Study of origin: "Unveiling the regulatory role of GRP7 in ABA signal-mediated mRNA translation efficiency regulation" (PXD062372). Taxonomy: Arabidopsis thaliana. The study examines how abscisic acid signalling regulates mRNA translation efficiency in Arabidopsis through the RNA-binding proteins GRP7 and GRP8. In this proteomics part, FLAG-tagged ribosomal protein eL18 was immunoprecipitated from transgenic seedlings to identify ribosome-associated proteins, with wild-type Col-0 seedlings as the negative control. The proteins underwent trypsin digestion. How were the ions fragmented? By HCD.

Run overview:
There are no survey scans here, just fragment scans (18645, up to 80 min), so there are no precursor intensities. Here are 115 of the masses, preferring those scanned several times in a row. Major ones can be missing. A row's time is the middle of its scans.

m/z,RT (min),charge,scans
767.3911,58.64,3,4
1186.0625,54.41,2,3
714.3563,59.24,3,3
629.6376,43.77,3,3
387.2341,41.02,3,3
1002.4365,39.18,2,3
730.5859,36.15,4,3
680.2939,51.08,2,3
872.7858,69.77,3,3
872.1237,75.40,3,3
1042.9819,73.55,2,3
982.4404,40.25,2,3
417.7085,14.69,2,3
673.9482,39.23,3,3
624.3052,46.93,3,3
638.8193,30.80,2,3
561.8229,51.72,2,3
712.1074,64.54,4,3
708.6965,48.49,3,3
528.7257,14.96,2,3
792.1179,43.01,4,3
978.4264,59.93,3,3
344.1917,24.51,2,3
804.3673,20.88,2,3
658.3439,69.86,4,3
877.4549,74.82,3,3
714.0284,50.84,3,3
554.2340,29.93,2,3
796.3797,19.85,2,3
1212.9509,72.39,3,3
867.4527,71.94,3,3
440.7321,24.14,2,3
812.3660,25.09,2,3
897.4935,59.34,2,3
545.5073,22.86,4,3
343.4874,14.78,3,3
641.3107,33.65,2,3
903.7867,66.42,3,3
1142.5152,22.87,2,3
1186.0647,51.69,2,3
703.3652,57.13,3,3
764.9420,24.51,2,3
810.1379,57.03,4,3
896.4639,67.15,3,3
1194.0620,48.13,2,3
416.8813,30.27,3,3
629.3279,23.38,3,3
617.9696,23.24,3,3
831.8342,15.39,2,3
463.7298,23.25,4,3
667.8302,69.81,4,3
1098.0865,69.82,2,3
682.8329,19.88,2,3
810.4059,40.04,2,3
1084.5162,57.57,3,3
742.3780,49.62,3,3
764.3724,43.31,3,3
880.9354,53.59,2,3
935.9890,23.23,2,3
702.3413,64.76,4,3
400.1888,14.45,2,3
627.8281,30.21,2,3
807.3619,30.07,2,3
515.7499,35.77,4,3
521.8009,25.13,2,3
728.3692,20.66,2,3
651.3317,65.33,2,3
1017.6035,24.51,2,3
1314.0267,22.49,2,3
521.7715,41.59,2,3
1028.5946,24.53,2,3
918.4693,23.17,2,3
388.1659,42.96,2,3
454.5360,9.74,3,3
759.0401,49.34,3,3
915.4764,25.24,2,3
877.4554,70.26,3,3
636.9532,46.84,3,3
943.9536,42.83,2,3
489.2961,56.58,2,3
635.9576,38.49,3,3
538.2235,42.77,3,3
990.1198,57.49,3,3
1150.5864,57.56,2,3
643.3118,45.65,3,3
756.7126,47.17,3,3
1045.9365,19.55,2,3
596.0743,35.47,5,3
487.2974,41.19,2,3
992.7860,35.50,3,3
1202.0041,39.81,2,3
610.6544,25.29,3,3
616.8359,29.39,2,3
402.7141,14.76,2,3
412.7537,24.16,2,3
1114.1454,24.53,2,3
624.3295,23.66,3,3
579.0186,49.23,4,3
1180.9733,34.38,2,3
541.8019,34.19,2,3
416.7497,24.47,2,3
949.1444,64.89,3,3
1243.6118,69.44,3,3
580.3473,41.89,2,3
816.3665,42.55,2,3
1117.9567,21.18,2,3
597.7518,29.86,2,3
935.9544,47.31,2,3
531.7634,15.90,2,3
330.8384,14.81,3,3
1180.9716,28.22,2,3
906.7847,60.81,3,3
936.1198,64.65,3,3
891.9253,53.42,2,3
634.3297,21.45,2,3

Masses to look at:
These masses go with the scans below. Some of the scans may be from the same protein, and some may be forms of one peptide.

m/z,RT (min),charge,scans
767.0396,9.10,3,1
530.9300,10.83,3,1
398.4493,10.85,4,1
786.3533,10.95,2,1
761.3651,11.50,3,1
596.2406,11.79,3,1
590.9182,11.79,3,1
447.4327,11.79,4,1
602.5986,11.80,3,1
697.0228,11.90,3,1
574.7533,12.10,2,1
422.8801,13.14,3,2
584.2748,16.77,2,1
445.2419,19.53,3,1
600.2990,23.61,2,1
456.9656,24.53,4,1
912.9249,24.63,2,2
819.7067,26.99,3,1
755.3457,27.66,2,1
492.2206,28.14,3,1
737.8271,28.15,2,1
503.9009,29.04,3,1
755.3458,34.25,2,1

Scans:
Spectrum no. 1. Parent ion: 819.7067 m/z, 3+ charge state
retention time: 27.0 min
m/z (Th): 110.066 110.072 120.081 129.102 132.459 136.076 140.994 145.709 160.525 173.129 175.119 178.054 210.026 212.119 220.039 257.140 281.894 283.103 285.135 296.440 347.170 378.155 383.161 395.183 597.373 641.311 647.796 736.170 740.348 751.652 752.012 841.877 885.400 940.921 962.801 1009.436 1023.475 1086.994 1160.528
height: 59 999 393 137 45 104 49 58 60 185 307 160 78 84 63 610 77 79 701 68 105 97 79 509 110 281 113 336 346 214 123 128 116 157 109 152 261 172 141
Ion assignments: y1 = 175.119; y3 = 347.170; y9 = 1009.436; y15^2+ = 841.877; y16^2+ = 885.400; y19^2+ = 1086.994; y20^2+ = 1160.528; b2 = 285.135; y17-NH3^2+ = 940.921; b3-H2O = 395.183; a2 = 257.140; immonium H = 110.072; immonium F = 120.081; immonium Y = 136.076
Peptide candidates:
1) HFQFQSPYEGGR[Methyl]GQGQYEGDR	20%
2) HFQFQSPYE[Methyl]GGRGQGQYEGDR	15%
Protein: Oleosin 21.2 kDa (At5g40420, Q39165), if the peptide is right

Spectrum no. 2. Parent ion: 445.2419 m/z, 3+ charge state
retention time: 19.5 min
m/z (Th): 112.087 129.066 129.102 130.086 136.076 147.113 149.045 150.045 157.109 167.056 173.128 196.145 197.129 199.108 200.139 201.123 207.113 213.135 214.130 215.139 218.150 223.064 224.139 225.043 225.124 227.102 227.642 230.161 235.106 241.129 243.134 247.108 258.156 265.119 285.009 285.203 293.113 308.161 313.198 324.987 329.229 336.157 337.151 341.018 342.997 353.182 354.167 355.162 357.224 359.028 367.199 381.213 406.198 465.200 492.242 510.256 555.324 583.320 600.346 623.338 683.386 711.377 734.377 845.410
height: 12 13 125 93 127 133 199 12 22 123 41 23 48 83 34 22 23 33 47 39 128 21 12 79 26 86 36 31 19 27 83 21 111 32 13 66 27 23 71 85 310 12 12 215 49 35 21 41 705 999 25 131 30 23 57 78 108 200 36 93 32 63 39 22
Ion assignments: y1 = 147.113; y2 = 218.150; y3 = 381.213; y4 = 510.256; y5 = 623.338; b2 = 258.156; b3 = 357.224; b4^2+ = 227.642; b5 = 583.320; b6 = 711.377; y1-H2O = 129.102; y1-NH3 = 130.086; y2-H2O = 200.139; y2-NH3 = 201.123; y4-H2O = 492.242; y6-NH3 = 734.377; y6-H2O^2+ = 367.199; b2-NH3 = 241.129; a2 = 230.161; a3 = 329.229; a5 = 555.324; a6 = 683.386; internal-VP = 197.129; internal-PE-CO = 199.108; internal-YA-CO = 207.113; internal-LE-CO = 215.139; internal-LE-H2O = 225.124; internal-PE = 227.102; internal-YA = 235.106; internal-LE = 243.134; internal-EY-CO = 265.119; internal-EY = 293.113; internal-PEQ-H2O = 337.151; internal-PEQ = 355.162; internal-LEY = 406.198; immonium R-NH3 = 112.087; immonium Y = 136.076
Peptide candidates:
1) RTVPEQLEYAK	99%
Protein: Oleosin 21.2 kDa (At5g40420, Q39165)

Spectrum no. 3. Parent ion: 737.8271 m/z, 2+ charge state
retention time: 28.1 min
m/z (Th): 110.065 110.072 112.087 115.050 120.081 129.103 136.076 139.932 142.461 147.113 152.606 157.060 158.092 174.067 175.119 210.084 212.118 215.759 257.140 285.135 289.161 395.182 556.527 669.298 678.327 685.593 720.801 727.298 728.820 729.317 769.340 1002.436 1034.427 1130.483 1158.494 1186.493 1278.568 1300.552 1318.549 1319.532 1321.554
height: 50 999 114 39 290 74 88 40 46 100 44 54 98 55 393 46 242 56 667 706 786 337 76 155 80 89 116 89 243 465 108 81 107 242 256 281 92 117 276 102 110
Ion assignments: nothing assigned
Peptide candidates: not identified

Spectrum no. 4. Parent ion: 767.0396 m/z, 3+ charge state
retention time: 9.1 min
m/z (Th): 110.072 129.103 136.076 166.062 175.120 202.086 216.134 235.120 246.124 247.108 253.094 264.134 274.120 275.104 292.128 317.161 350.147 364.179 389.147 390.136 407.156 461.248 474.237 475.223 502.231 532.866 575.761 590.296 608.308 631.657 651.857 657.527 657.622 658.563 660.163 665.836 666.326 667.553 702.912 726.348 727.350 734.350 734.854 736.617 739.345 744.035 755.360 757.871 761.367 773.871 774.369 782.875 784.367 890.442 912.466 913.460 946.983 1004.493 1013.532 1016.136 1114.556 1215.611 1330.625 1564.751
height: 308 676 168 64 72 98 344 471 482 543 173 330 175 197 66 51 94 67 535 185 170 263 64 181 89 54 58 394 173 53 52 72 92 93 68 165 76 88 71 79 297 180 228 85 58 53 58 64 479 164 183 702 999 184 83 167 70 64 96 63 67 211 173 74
Ion assignments: y1 = 175.120; y4 = 461.248; y5 = 590.296; y6 = 727.350; y6^2+ = 364.179; y7 = 784.367; y8 = 912.466; y10 = 1114.556; y11 = 1215.611; y11^2+ = 608.308; y12 = 1330.625; y13^2+ = 734.350; y14 = 1564.751; y14^2+ = 782.875; y16^2+ = 890.442; y17^2+ = 946.983; y17^3+ = 631.657; y18^2+ = 1004.493; b2 = 292.128; b3 = 407.156; y14-H2O^2+ = 773.871; y14-NH3^2+ = 774.369; b2-H2O = 274.120; b2-NH3 = 275.104; b3-H2O = 389.147; b3-NH3 = 390.136; b4-H2O = 502.231; a2 = 264.134; precursor-NH3^3+ = 761.367; internal-SK = 216.134; internal-PH = 235.120; internal-HD = 253.094; internal-PHD = 350.147; immonium H = 110.072; immonium Y = 136.076; y13^2+ M+1 = 734.854
Peptide candidates:
1) QYDISKPHDTTTKGHETQGR	99%
Protein: Oleosin 21.2 kDa (At5g40420, Q39165)

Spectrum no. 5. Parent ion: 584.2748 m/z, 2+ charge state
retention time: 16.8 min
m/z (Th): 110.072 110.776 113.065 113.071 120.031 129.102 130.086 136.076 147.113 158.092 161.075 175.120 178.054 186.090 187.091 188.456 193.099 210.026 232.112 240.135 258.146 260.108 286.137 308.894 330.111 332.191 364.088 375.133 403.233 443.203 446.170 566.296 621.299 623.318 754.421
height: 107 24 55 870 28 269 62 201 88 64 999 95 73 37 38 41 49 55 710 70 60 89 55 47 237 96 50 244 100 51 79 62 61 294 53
Ion assignments: y1 = 147.113; y3 = 332.191; y4 = 403.233; y5 = 566.296; y6 = 623.318; b2 = 260.108; b3 = 375.133; b4 = 446.170; y1-H2O = 129.102; y1-NH3 = 130.086; y2-NH3 = 258.146; a1 = 161.075; a2 = 232.112; internal-GQ-CO = 158.092; internal-GQ = 186.090; immonium Y = 136.076
Peptide candidates:
1) [Carbamidomethyl]-MADAVGYAGQK	65%
2) M[Carbamidomethyl]ADAVGYAGQK	5%
Protein: Oleosin 21.2 kDa (At5g40420, Q39165), if the peptide is right

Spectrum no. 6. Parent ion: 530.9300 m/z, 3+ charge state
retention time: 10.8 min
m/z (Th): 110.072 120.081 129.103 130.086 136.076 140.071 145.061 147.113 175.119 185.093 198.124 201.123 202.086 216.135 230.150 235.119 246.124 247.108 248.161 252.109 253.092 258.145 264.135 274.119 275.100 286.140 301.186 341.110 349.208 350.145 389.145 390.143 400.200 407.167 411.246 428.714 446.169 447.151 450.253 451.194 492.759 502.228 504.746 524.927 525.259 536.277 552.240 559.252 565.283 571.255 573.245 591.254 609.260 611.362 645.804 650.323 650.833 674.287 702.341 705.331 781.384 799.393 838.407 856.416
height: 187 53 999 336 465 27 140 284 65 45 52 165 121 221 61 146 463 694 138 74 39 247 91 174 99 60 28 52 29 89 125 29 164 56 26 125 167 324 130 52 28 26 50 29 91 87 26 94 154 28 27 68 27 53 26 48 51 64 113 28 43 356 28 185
Ion assignments: y1 = 147.113; y2 = 248.161; y3 = 349.208; y4 = 450.253; y5 = 565.283; y6 = 702.341; y7 = 799.393; y7^2+ = 400.200; y8^2+ = 492.759; y9^2+ = 536.277; y1-H2O = 129.103; y1-NH3 = 130.086; y2-H2O = 230.150; y7-H2O = 781.384; b2-H2O = 274.119; b2-NH3 = 275.100; b3-H2O = 389.145; b4-H2O = 502.228; b8-H2O^2+ = 504.746; a2 = 264.135; precursor-H2O^3+ = 524.927; precursor-NH3^3+ = 525.259; internal-PHD = 350.145; internal-PHDT = 451.194; internal-PHDTT = 552.240; immonium H = 110.072; immonium Y = 136.076
Peptide candidates:
1) QYDISK[Carbamidomethyl]PHDTTTK	60%
2) QYD[Carbamidomethyl]ISKPHDTTTK	15%
Protein: Oleosin 21.2 kDa (At5g40420, Q39165), if the peptide is right

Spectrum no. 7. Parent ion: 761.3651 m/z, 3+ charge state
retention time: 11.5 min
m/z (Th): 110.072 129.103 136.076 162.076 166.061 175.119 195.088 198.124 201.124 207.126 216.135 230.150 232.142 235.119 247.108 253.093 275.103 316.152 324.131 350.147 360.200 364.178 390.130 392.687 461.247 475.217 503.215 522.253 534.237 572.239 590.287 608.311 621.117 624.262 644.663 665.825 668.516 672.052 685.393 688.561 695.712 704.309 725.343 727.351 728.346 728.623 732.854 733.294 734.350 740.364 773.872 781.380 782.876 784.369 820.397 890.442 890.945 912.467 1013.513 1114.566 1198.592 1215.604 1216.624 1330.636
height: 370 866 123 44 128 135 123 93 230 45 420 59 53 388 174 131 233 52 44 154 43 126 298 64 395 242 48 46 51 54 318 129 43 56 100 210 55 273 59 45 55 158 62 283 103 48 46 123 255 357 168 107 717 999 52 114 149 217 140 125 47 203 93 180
Relative to scan 4, this peptide measures about 17.02 Da lighter. The peaks in common include that scan's y8, y10, y11, y11^2+, y12, y13^2+, y14^2+ and y16^2+. Shifted by that mass: scan 4's b2 to 275.103, b3 to 390.130.
Ion assignments: y1 = 175.119; y2 = 232.142; y3 = 360.200; y4 = 461.247; y5 = 590.287; y6 = 727.351; y6^2+ = 364.178; y7 = 784.369; y7^2+ = 392.687; y8 = 912.467; y9 = 1013.513; y10 = 1114.566; y11 = 1215.604; y11^2+ = 608.311; y12 = 1330.636; y12^2+ = 665.825; y13^2+ = 734.350; y14^2+ = 782.876; y16^2+ = 890.442; b2 = 275.103; b3 = 390.130; b4 = 503.215; y11-NH3 = 1198.592; y13-H2O^2+ = 725.343; y14-H2O^2+ = 773.872; b5-H2O = 572.239; a2 = 247.108; a4 = 475.217; internal-GH = 195.088; internal-SK-H2O = 198.124; internal-IS = 201.124; internal-PH-CO = 207.126; internal-SK = 216.135; internal-TK = 230.150; internal-PH = 235.119; internal-HD = 253.093; internal-DIS = 316.152; internal-GHE = 324.131; internal-PHD = 350.147; immonium H = 110.072; immonium Y = 136.076; y16^2+ M+1 = 890.945
Peptide candidates:
1) [Gln->pyro-Glu]-QYDISKPHDTTTKGHETQGR	99%
Protein: Oleosin 21.2 kDa (At5g40420, Q39165)

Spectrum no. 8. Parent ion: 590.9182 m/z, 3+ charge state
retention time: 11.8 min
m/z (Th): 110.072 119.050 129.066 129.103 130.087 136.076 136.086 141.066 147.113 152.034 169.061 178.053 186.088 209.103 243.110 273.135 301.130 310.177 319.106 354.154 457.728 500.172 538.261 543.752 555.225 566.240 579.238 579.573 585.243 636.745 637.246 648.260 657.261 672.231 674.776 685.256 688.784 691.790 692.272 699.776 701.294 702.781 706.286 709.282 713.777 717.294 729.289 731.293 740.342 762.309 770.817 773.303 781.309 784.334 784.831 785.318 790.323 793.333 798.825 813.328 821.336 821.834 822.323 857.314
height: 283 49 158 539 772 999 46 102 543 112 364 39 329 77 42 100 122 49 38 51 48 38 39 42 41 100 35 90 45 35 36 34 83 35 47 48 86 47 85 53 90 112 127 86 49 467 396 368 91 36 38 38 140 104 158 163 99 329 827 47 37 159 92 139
Ion assignments: y1 = 147.113; y2 = 310.177; y6 = 538.261; y9^2+ = 457.728; y11^2+ = 543.752; y15^2+ = 793.333; b2 = 186.088; b3 = 243.110; b6 = 685.256; b8 = 857.314; b14^2+ = 702.781; b15^2+ = 731.293; y1-H2O = 129.103; y1-NH3 = 130.087; y13-H2O^2+ = 691.790; y15-H2O^2+ = 784.334; y15-NH3^2+ = 784.831; b2-NH3 = 169.061; b12-NH3^2+ = 637.246; a6 = 657.261; precursor-NH3^3+ = 585.243; internal-GQYE[Cation:Na] = 500.172; immonium Y = 136.076
Peptide candidates:
1) GQGQYEGDRGYGGGGYK plus a sodium ion in place of a proton (+21.982 Da), site not determined	90%
Protein: Oleosin 21.2 kDa (At5g40420, Q39165)

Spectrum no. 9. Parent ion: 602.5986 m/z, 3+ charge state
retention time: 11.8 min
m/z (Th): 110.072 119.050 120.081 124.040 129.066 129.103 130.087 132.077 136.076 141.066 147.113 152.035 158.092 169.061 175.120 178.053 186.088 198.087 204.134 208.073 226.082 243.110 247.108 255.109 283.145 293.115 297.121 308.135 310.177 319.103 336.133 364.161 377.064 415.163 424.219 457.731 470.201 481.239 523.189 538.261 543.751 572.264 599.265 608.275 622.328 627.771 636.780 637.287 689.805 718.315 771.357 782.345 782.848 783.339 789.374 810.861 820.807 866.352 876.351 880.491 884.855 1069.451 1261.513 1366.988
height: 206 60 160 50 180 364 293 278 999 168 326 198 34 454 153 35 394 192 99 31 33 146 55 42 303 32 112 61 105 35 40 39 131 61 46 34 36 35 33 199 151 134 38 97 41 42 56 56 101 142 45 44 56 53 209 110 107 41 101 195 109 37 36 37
Against scan 8, the neutral mass is about 35.04 Da heavier. Shared peaks include scan 8's b2, b3, y1, y2, y6 and y9^2+. Shifted by that mass, divided by the ion's charge: scan 8's y15^2+ to 810.861.
Ion assignments: y1 = 147.113; y2 = 310.177; y4 = 424.219; y5 = 481.239; y6 = 538.261; y9^2+ = 457.731; y10^2+ = 543.751; y11^2+ = 572.264; y12^2+ = 636.780; y13^2+ = 718.315; y14^2+ = 782.345; y15^2+ = 810.861; b2 = 186.088; b3 = 243.110; y1-H2O = 129.103; y1-NH3 = 130.087; y12-H2O^2+ = 627.771; b2-NH3 = 169.061; b3-NH3 = 226.082; a2 = 158.092; internal-YE = 293.115; immonium Y = 136.076; y12^2+ M+1 = 637.287; y14^2+ M+1 = 782.848
Peptide candidates:
1) GQGQYEGD[Carbamidomethyl]RGYGGGGYK	70%
2) GQGQYE[Carbamidomethyl]GDRGYGGGGYK	15%
Protein: Oleosin 21.2 kDa (At5g40420, Q39165)

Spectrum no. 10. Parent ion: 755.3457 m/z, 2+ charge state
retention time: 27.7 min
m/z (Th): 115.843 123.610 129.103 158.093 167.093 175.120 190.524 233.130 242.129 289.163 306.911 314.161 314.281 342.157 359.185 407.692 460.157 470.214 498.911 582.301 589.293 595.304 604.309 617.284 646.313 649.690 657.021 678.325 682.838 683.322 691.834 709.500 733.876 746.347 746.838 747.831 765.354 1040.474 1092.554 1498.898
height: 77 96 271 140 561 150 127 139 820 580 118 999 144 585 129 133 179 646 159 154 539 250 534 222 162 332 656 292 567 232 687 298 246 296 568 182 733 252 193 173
Ion assignments: y1 = 175.120; y3 = 289.163; y6 = 678.325; y7 = 765.354; y9 = 1040.474; b2 = 342.157; b3 = 470.214; b4 = 617.284; y1-NH3 = 158.093; b6-H2O^2+ = 407.692; a1 = 167.093; a2 = 314.161; a4 = 589.293; precursor-H2O^2+ = 746.347; precursor-NH3^2+ = 746.838
Peptide candidates:
1) H[Carbamidomethyl]FQFQSPYEGGR	45%
2) [Carbamidomethyl]-HFQFQSPYEGGR	20%
Protein: Oleosin 21.2 kDa (At5g40420, Q39165), if the peptide is right

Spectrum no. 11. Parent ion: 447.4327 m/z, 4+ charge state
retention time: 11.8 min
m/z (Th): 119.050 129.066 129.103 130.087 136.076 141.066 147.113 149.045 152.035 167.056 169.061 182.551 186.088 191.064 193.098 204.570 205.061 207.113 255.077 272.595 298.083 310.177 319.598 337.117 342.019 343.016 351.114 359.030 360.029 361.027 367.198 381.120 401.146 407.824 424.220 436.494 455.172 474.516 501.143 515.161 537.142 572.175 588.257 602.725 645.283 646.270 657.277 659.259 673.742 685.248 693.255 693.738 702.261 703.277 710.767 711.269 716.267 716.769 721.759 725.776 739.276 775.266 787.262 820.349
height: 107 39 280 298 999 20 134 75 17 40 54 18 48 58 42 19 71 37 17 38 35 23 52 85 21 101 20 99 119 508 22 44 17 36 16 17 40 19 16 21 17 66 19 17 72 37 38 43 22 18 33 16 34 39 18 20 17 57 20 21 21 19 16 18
Ion assignments: y1 = 147.113; y2 = 310.177; y3 = 367.198; y4 = 424.220; b2 = 186.088; b14^2+ = 710.767; b15^2+ = 739.276; y1-H2O = 129.103; y1-NH3 = 130.087; b2-NH3 = 169.061; b13-NH3^2+ = 673.742; immonium Y = 136.076; b14^2+ M+1 = 711.269
Peptide candidates:
1) GQGQYEGDRGYGGGGYK and a calcium ion in place of two protons (+37.947 Da), position not fixed by the fragments	40%
Protein: Oleosin 21.2 kDa (At5g40420, Q39165), if the peptide is right

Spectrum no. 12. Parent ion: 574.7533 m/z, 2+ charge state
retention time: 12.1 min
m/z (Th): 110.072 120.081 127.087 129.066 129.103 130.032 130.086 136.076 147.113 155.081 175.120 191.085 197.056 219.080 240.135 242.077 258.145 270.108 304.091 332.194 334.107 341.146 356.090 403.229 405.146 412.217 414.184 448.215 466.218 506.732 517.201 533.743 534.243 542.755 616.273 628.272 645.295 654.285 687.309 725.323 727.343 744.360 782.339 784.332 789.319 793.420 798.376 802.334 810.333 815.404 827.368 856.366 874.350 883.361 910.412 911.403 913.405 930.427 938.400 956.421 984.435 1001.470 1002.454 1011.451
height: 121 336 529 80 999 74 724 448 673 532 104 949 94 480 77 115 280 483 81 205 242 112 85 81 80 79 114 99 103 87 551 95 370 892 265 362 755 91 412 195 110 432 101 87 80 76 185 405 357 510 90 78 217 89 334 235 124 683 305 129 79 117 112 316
Ion assignments: nothing assigned
Peptide candidates: no confident match

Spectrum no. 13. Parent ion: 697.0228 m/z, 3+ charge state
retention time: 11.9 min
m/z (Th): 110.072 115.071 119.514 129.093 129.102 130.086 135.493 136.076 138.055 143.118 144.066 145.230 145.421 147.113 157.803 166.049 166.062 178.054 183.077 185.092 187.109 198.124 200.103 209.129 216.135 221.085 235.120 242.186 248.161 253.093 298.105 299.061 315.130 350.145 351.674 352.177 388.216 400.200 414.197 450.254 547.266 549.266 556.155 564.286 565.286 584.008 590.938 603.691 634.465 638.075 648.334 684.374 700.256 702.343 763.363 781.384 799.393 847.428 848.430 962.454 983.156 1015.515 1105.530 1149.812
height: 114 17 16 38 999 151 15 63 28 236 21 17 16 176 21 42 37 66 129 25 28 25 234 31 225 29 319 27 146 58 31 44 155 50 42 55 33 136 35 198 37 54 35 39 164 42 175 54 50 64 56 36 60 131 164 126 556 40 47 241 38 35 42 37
Ion assignments: y1 = 147.113; y2 = 248.161; y4 = 450.254; y5 = 565.286; y6 = 702.343; y6^2+ = 351.674; y7 = 799.393; y7^2+ = 400.200; b2 = 200.103; b3 = 315.130; b4 = 414.197; b6 = 684.374; b7 = 847.428; b8 = 962.454; y1-H2O = 129.102; y1-NH3 = 130.086; y5-H2O = 547.266; y7-H2O = 781.384; b2-NH3 = 183.077; b3-NH3 = 298.105; internal-SK-H2O = 198.124; internal-SK = 216.135; internal-PH = 235.120; internal-VK[Methyl] = 242.186; internal-HD = 253.093; internal-PHD = 350.145; internal-K[Methyl]QYD = 549.266; immonium H = 110.072; immonium Y = 136.076
Peptide candidates:
1) AQDVK[Methyl]QYDISKPHDTTTK	85%
Protein: Oleosin 21.2 kDa (At5g40420, Q39165)

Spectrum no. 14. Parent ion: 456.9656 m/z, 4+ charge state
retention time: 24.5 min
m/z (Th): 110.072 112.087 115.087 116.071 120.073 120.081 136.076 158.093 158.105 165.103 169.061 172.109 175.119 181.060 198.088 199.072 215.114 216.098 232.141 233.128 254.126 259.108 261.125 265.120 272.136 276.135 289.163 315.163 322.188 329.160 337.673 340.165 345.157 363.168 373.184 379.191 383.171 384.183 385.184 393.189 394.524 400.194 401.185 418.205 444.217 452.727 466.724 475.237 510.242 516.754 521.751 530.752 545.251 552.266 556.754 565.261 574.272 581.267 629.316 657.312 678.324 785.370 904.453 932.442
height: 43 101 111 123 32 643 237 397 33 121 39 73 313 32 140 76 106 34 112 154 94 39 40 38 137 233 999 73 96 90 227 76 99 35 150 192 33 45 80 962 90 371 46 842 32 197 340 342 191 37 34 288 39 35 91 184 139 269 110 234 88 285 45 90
Ion assignments: y1 = 175.119; y2 = 232.141; y3 = 289.163; y4 = 418.205; y5 = 581.267; y6 = 678.324; b3 = 373.184; b4 = 510.242; b5 = 657.312; b5^2+ = 329.160; b6 = 785.370; b6^2+ = 393.189; b7 = 932.442; b7^2+ = 466.724; b8^2+ = 530.752; b9^2+ = 574.272; y1-NH3 = 158.093; y2-NH3 = 215.114; y3-NH3 = 272.136; y4-H2O = 400.194; b2-H2O = 199.072; b6-H2O^2+ = 384.183; b8-H2O^2+ = 521.751; b9-H2O^2+ = 565.261; a5 = 629.316; internal-QS-H2O = 198.088; internal-QS = 216.098; internal-PY-CO = 233.128; internal-PY = 261.125; internal-FQ = 276.135; internal-FQS-H2O = 345.157; internal-FQS = 363.168; immonium H = 110.072; immonium R-NH3 = 112.087; immonium F = 120.081; immonium Y = 136.076
Peptide candidates:
1) TDRHFQFQSPYEGGR	99%
Protein: Oleosin 21.2 kDa (At5g40420, Q39165)

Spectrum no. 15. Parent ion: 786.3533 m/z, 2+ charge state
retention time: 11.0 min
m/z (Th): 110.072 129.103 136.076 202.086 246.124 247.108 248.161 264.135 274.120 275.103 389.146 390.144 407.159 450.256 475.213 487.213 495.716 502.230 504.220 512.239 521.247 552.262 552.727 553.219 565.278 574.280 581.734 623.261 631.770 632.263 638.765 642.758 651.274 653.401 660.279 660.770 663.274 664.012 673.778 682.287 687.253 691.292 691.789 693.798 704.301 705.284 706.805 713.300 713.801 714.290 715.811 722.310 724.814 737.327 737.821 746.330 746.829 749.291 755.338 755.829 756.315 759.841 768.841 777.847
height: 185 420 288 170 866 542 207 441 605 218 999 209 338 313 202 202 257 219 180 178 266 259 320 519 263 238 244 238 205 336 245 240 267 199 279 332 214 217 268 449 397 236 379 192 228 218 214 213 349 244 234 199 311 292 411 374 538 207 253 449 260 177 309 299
Ion assignments: nothing assigned
Peptide candidates: no confident match

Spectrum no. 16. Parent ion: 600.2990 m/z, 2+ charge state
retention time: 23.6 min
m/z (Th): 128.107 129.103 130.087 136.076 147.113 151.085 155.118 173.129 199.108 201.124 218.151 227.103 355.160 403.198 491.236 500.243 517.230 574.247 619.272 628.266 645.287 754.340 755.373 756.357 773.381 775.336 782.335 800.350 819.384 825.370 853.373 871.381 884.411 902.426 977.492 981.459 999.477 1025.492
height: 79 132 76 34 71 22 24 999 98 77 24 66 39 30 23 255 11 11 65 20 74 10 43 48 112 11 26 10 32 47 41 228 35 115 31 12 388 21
Ion assignments: y1 = 147.113; y2 = 218.151; y6 = 773.381; y7 = 902.426; y8 = 999.477; y8^2+ = 500.243; b2 = 201.124; b7 = 819.384; y1-H2O = 129.103; y1-NH3 = 130.087; y6-H2O = 755.373; y6-NH3 = 756.357; y7-H2O = 884.411; y8-H2O = 981.459; y8-H2O^2+ = 491.236; a2 = 173.129; internal-PE-CO = 199.108; internal-PE = 227.103; internal-PEQ = 355.160; internal-PEQLE[Cation:Na] = 619.272; internal-PEQLE[Cation:Na]Y = 782.335; immonium Y = 136.076
Peptide candidates:
1) TVPEQLEYAK with a sodium ion in place of a proton (+21.982 Da); the site is not settled	90%
Protein: Oleosin 21.2 kDa (At5g40420, Q39165)

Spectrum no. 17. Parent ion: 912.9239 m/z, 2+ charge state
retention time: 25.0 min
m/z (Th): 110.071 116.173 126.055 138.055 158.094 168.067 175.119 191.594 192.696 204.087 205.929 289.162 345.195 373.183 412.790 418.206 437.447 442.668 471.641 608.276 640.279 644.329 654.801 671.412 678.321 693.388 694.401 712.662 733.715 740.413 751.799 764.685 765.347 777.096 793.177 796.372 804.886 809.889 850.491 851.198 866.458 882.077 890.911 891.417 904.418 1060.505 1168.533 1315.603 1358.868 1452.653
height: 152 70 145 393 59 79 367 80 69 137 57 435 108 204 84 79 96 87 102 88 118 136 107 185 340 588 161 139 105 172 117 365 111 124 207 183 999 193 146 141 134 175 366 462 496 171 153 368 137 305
Same neutral mass as scan 14, at another charge and at about the same time. Recurring here: scan 14's b3, y1, y3, y4 and y6.
Ion assignments: y1 = 175.119; y3 = 289.162; y4 = 418.206; y6 = 678.321; y7 = 765.347; y10 = 1168.533; y11 = 1315.603; y12 = 1452.653; y13^2+ = 804.886; b3 = 373.183; b8 = 1060.505; y1-NH3 = 158.094; y13-NH3^2+ = 796.372; b5-NH3 = 640.279; precursor-NH3^2+ = 904.418; immonium H = 110.071
Peptide candidates:
1) TDRHFQFQSPYEGGR	99%
Protein: Oleosin 21.2 kDa (At5g40420, Q39165)

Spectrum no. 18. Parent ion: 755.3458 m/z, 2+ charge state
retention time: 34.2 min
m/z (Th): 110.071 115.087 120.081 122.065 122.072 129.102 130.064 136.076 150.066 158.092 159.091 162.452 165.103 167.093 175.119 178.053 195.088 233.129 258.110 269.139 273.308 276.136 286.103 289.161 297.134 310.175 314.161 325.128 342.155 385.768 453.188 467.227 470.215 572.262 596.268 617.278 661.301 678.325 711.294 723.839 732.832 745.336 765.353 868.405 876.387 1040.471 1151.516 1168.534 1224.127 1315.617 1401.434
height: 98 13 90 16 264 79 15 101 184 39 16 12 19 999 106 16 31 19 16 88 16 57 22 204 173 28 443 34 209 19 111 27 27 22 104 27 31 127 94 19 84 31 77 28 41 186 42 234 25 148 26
Against scan 17, the neutral mass is about 315.16 Da lighter. Recurring here: scan 17's y1, y3, y6, y7, y10 and y11. Moved by the same mass: that scan's b8 to 745.336 (b5 here).
Ion assignments: y1 = 175.119; y3 = 289.161; y6 = 678.325; y7 = 765.353; y9 = 1040.471; y10 = 1168.534; y11 = 1315.617; b2 = 342.155; b3 = 470.215; b4 = 617.278; b5 = 745.336; y1-NH3 = 158.092; y6-NH3 = 661.301; y8-NH3 = 876.387; y10-NH3 = 1151.516; b3-NH3 = 453.188; a1 = 167.093; a2 = 314.161; immonium H = 110.071; immonium F = 120.081; immonium Y = 136.076
Peptide candidates:
1) H[Carbamidomethyl]FQFQSPYEGGR	65%
2) [Carbamidomethyl]-HFQFQSPYEGGR	25%
Protein: Oleosin 21.2 kDa (At5g40420, Q39165)

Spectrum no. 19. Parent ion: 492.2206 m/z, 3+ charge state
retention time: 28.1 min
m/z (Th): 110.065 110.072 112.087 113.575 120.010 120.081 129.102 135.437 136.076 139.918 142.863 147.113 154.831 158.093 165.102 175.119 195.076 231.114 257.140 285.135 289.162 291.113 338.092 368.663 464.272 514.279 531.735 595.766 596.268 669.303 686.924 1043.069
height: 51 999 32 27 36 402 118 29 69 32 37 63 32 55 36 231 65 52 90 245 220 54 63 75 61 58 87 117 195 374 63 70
Ion assignments: y1 = 175.119; y3 = 289.162; y9^2+ = 531.735; y10^2+ = 595.766; y11^2+ = 669.303; b2 = 285.135; y1-NH3 = 158.093; a2 = 257.140; immonium H = 110.072; immonium R-NH3 = 112.087; immonium F = 120.081; immonium Y = 136.076
Peptide candidates:
1) HFQFQSPYEGGR + a sodium ion in place of a proton (+21.982 Da) (site open)	35%
Protein: Oleosin 21.2 kDa (At5g40420, Q39165), if the peptide is right

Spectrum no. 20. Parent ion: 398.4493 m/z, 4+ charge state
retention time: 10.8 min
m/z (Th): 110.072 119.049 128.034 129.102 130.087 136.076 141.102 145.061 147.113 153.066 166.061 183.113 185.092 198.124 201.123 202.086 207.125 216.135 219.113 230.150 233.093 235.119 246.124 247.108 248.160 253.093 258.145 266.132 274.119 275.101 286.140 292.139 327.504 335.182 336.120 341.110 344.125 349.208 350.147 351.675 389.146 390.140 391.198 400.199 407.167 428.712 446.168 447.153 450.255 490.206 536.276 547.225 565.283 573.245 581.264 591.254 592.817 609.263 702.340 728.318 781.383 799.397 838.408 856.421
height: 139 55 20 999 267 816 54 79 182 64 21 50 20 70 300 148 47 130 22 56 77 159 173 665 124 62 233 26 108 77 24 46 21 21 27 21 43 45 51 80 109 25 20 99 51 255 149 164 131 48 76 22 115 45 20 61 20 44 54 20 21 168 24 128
Relative to scan 13, this peptide measures about 498.28 Da lighter. The peaks in common include that scan's y1, y2, y4, y5, y6, y6^2+, y7 and y7^2+.
Ion assignments: y1 = 147.113; y2 = 248.160; y3 = 349.208; y4 = 450.255; y5 = 565.283; y6 = 702.340; y6^2+ = 351.675; y7 = 799.397; y7^2+ = 400.199; y9^2+ = 536.276; y10^2+ = 592.817; y1-H2O = 129.102; y1-NH3 = 130.087; y2-H2O = 230.150; y7-H2O = 781.383; y7-H2O^2+ = 391.198; b2-H2O = 274.119; b2-NH3 = 275.101; b3-H2O = 389.146; internal-PHD = 350.147; immonium H = 110.072; immonium Y = 136.076
Peptide candidates:
1) QYDISK[Carbamidomethyl]PHDTTTK	55%
2) QYD[Carbamidomethyl]ISKPHDTTTK	15%
Protein: Oleosin 21.2 kDa (At5g40420, Q39165), if the peptide is right

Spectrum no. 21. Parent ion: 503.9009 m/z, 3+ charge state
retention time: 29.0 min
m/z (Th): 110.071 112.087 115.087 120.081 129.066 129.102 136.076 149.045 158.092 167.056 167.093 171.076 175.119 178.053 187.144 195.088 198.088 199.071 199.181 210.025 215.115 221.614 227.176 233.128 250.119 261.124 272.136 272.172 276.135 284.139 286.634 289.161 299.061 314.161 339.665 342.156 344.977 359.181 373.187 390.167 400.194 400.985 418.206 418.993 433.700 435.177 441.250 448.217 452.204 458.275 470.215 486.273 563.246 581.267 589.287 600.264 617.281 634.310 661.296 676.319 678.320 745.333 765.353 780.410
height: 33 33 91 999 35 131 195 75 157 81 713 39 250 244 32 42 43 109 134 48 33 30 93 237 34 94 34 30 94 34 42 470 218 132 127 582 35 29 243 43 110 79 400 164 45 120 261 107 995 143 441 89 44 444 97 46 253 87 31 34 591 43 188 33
Against scan 17, the neutral mass is about 315.15 Da lighter. The peaks in common include scan 17's y1, y3, y4, y6 and y7.
Ion assignments: y1 = 175.119; y3 = 289.161; y4 = 418.206; y5 = 581.267; y6 = 678.320; y6^2+ = 339.665; y7 = 765.353; b1 = 195.088; b2 = 342.156; b3 = 470.215; b4 = 617.281; y1-NH3 = 158.092; y2-NH3 = 215.115; y3-NH3 = 272.136; y4-H2O = 400.194; y6-NH3 = 661.296; b3-H2O = 452.204; a1 = 167.093; a2 = 314.161; a4 = 589.287; internal-PY-CO = 233.128; internal-PY = 261.124; internal-FQ = 276.135; internal-PYE = 390.167; immonium H = 110.071; immonium R-NH3 = 112.087; immonium F = 120.081; immonium Y = 136.076
Peptide candidates:
1) [Carbamidomethyl]-HFQFQSPYEGGR	65%
2) H[Carbamidomethyl]FQFQSPYEGGR	25%
Protein: Oleosin 21.2 kDa (At5g40420, Q39165)

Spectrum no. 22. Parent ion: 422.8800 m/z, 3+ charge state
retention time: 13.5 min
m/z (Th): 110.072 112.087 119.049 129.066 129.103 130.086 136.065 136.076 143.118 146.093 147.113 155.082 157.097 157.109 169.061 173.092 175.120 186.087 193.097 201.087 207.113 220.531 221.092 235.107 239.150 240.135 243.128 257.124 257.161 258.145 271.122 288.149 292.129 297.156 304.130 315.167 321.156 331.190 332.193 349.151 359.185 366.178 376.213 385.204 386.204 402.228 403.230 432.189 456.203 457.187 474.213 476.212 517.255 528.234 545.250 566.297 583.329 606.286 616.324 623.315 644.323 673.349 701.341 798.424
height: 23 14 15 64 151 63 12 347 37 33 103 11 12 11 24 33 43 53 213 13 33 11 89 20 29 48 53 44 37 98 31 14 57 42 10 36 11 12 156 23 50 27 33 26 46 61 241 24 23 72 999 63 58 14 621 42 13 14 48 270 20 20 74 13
Ion assignments: y1 = 147.113; y3 = 332.193; y4 = 403.230; y5 = 566.297; y6 = 623.315; b2 = 288.149; b3 = 359.185; b4 = 474.213; b5 = 545.250; b6 = 644.323; b7 = 701.341; y1-H2O = 129.103; y1-NH3 = 130.086; y2-H2O = 257.161; y2-NH3 = 258.145; y3-NH3 = 315.167; y4-NH3 = 386.204; y6-NH3 = 606.286; b2-NH3 = 271.122; b2-NH3^2+ = 136.065; b4-H2O = 456.203; b4-NH3 = 457.187; a3 = 331.190; a5 = 517.255; a6 = 616.324; a7 = 673.349; internal-AG = 129.066; internal-VG = 157.097; internal-GQ = 186.087; internal-GY-CO = 193.097; internal-YA-CO = 207.113; internal-GY = 221.092; internal-YA = 235.107; internal-AGQ = 257.124; internal-GYA = 292.129; internal-GYAG = 349.151; immonium R-NH3 = 112.087; immonium Y = 136.076
Peptide candidates:
1) RMADAVGYAGQK	99%
Protein: Oleosin 21.2 kDa (At5g40420, Q39165)

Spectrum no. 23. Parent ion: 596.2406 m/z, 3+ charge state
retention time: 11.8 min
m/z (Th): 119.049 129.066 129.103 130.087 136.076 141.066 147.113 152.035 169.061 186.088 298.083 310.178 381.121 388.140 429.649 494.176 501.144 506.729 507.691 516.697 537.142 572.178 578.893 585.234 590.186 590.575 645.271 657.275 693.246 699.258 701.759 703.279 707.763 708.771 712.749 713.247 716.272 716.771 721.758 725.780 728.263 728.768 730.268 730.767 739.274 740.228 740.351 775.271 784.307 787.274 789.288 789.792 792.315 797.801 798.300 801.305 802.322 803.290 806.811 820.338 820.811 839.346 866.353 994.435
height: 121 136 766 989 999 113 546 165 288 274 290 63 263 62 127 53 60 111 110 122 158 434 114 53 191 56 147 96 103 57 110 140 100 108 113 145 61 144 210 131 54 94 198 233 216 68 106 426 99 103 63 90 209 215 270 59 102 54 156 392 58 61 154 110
Ion assignments: y1 = 147.113; y2 = 310.178; y13^2+ = 708.771; y15^2+ = 801.305; b2 = 186.088; b15^2+ = 739.274; b16^2+ = 820.811; y1-H2O = 129.103; y1-NH3 = 130.087; y10-NH3^2+ = 506.729; y15-H2O^2+ = 792.315; b2-NH3 = 169.061; b7-H2O = 740.228; b14-H2O^2+ = 701.759; b15-H2O^2+ = 730.268; b15-NH3^2+ = 730.767; precursor-NH3^3+ = 590.575; immonium Y = 136.076
Peptide candidates:
1) GQGQYEGDRGYGGGGYK with a calcium ion in place of two protons (+37.947 Da) (unlocalised)	35%
Protein: Oleosin 21.2 kDa (At5g40420, Q39165), if the peptide is right

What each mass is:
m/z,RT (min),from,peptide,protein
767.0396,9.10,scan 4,QYDISKPHDTTTKGHETQGR,At5g40420
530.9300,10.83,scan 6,QYDISK[Carbamidomethyl]PHDTTTK (uncertain),"At5g40420, if the peptide is right"
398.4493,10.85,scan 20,QYDISK[Carbamidomethyl]PHDTTTK (uncertain),"At5g40420, if the peptide is right"
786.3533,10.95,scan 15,unknown,-
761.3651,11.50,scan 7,[Gln->pyro-Glu]-QYDISKPHDTTTKGHETQGR,At5g40420
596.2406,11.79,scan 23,"GQGQYEGDRGYGGGGYK plus a calcium ion in place of two protons (+37.947 Da), site not determined (only a guess)","At5g40420, if the peptide is right"
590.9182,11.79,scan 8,GQGQYEGDRGYGGGGYK with a sodium ion in place of a proton (+21.982 Da); the site is not settled,At5g40420
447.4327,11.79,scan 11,"GQGQYEGDRGYGGGGYK and a calcium ion in place of two protons (+37.947 Da), position not fixed by the fragments (only a guess)","At5g40420, if the peptide is right"
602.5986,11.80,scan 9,GQGQYEGD[Carbamidomethyl]RGYGGGGYK (site uncertain),At5g40420
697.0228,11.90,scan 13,AQDVK[Methyl]QYDISKPHDTTTK,At5g40420
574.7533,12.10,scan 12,unknown,-
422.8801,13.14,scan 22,RMADAVGYAGQK,At5g40420
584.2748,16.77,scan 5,[Carbamidomethyl]-MADAVGYAGQK (uncertain),"At5g40420, if the peptide is right"
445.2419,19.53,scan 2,RTVPEQLEYAK,At5g40420
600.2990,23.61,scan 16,"TVPEQLEYAK plus a sodium ion in place of a proton (+21.982 Da), site not determined",At5g40420
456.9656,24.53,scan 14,TDRHFQFQSPYEGGR,At5g40420
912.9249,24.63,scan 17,TDRHFQFQSPYEGGR,At5g40420
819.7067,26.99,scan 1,HFQFQSPYEGGR[Methyl]GQGQYEGDR (only a guess),"At5g40420, if the peptide is right"
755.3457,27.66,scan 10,H[Carbamidomethyl]FQFQSPYEGGR (only a guess),"At5g40420, if the peptide is right"
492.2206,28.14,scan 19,HFQFQSPYEGGR with a sodium ion in place of a proton (+21.982 Da); the site is not settled (only a guess),"At5g40420, if the peptide is right"
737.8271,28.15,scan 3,unknown,-
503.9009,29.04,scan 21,[Carbamidomethyl]-HFQFQSPYEGGR (site uncertain),At5g40420
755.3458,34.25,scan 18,H[Carbamidomethyl]FQFQSPYEGGR (site uncertain),At5g40420

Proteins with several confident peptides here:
- Scans 2, 4, 7, 8, 9, 13, 14, 16, 17, 18, 21 and 22: 8 peptides of Oleosin 21.2 kDa (At5g40420, Q39165). These scans cover residues 10-41, 136-146, 148-159 and 171-195 of its 199 residues. Scans 1, 5, 6, 10, 11, 19, 20 and 23 may belong here too.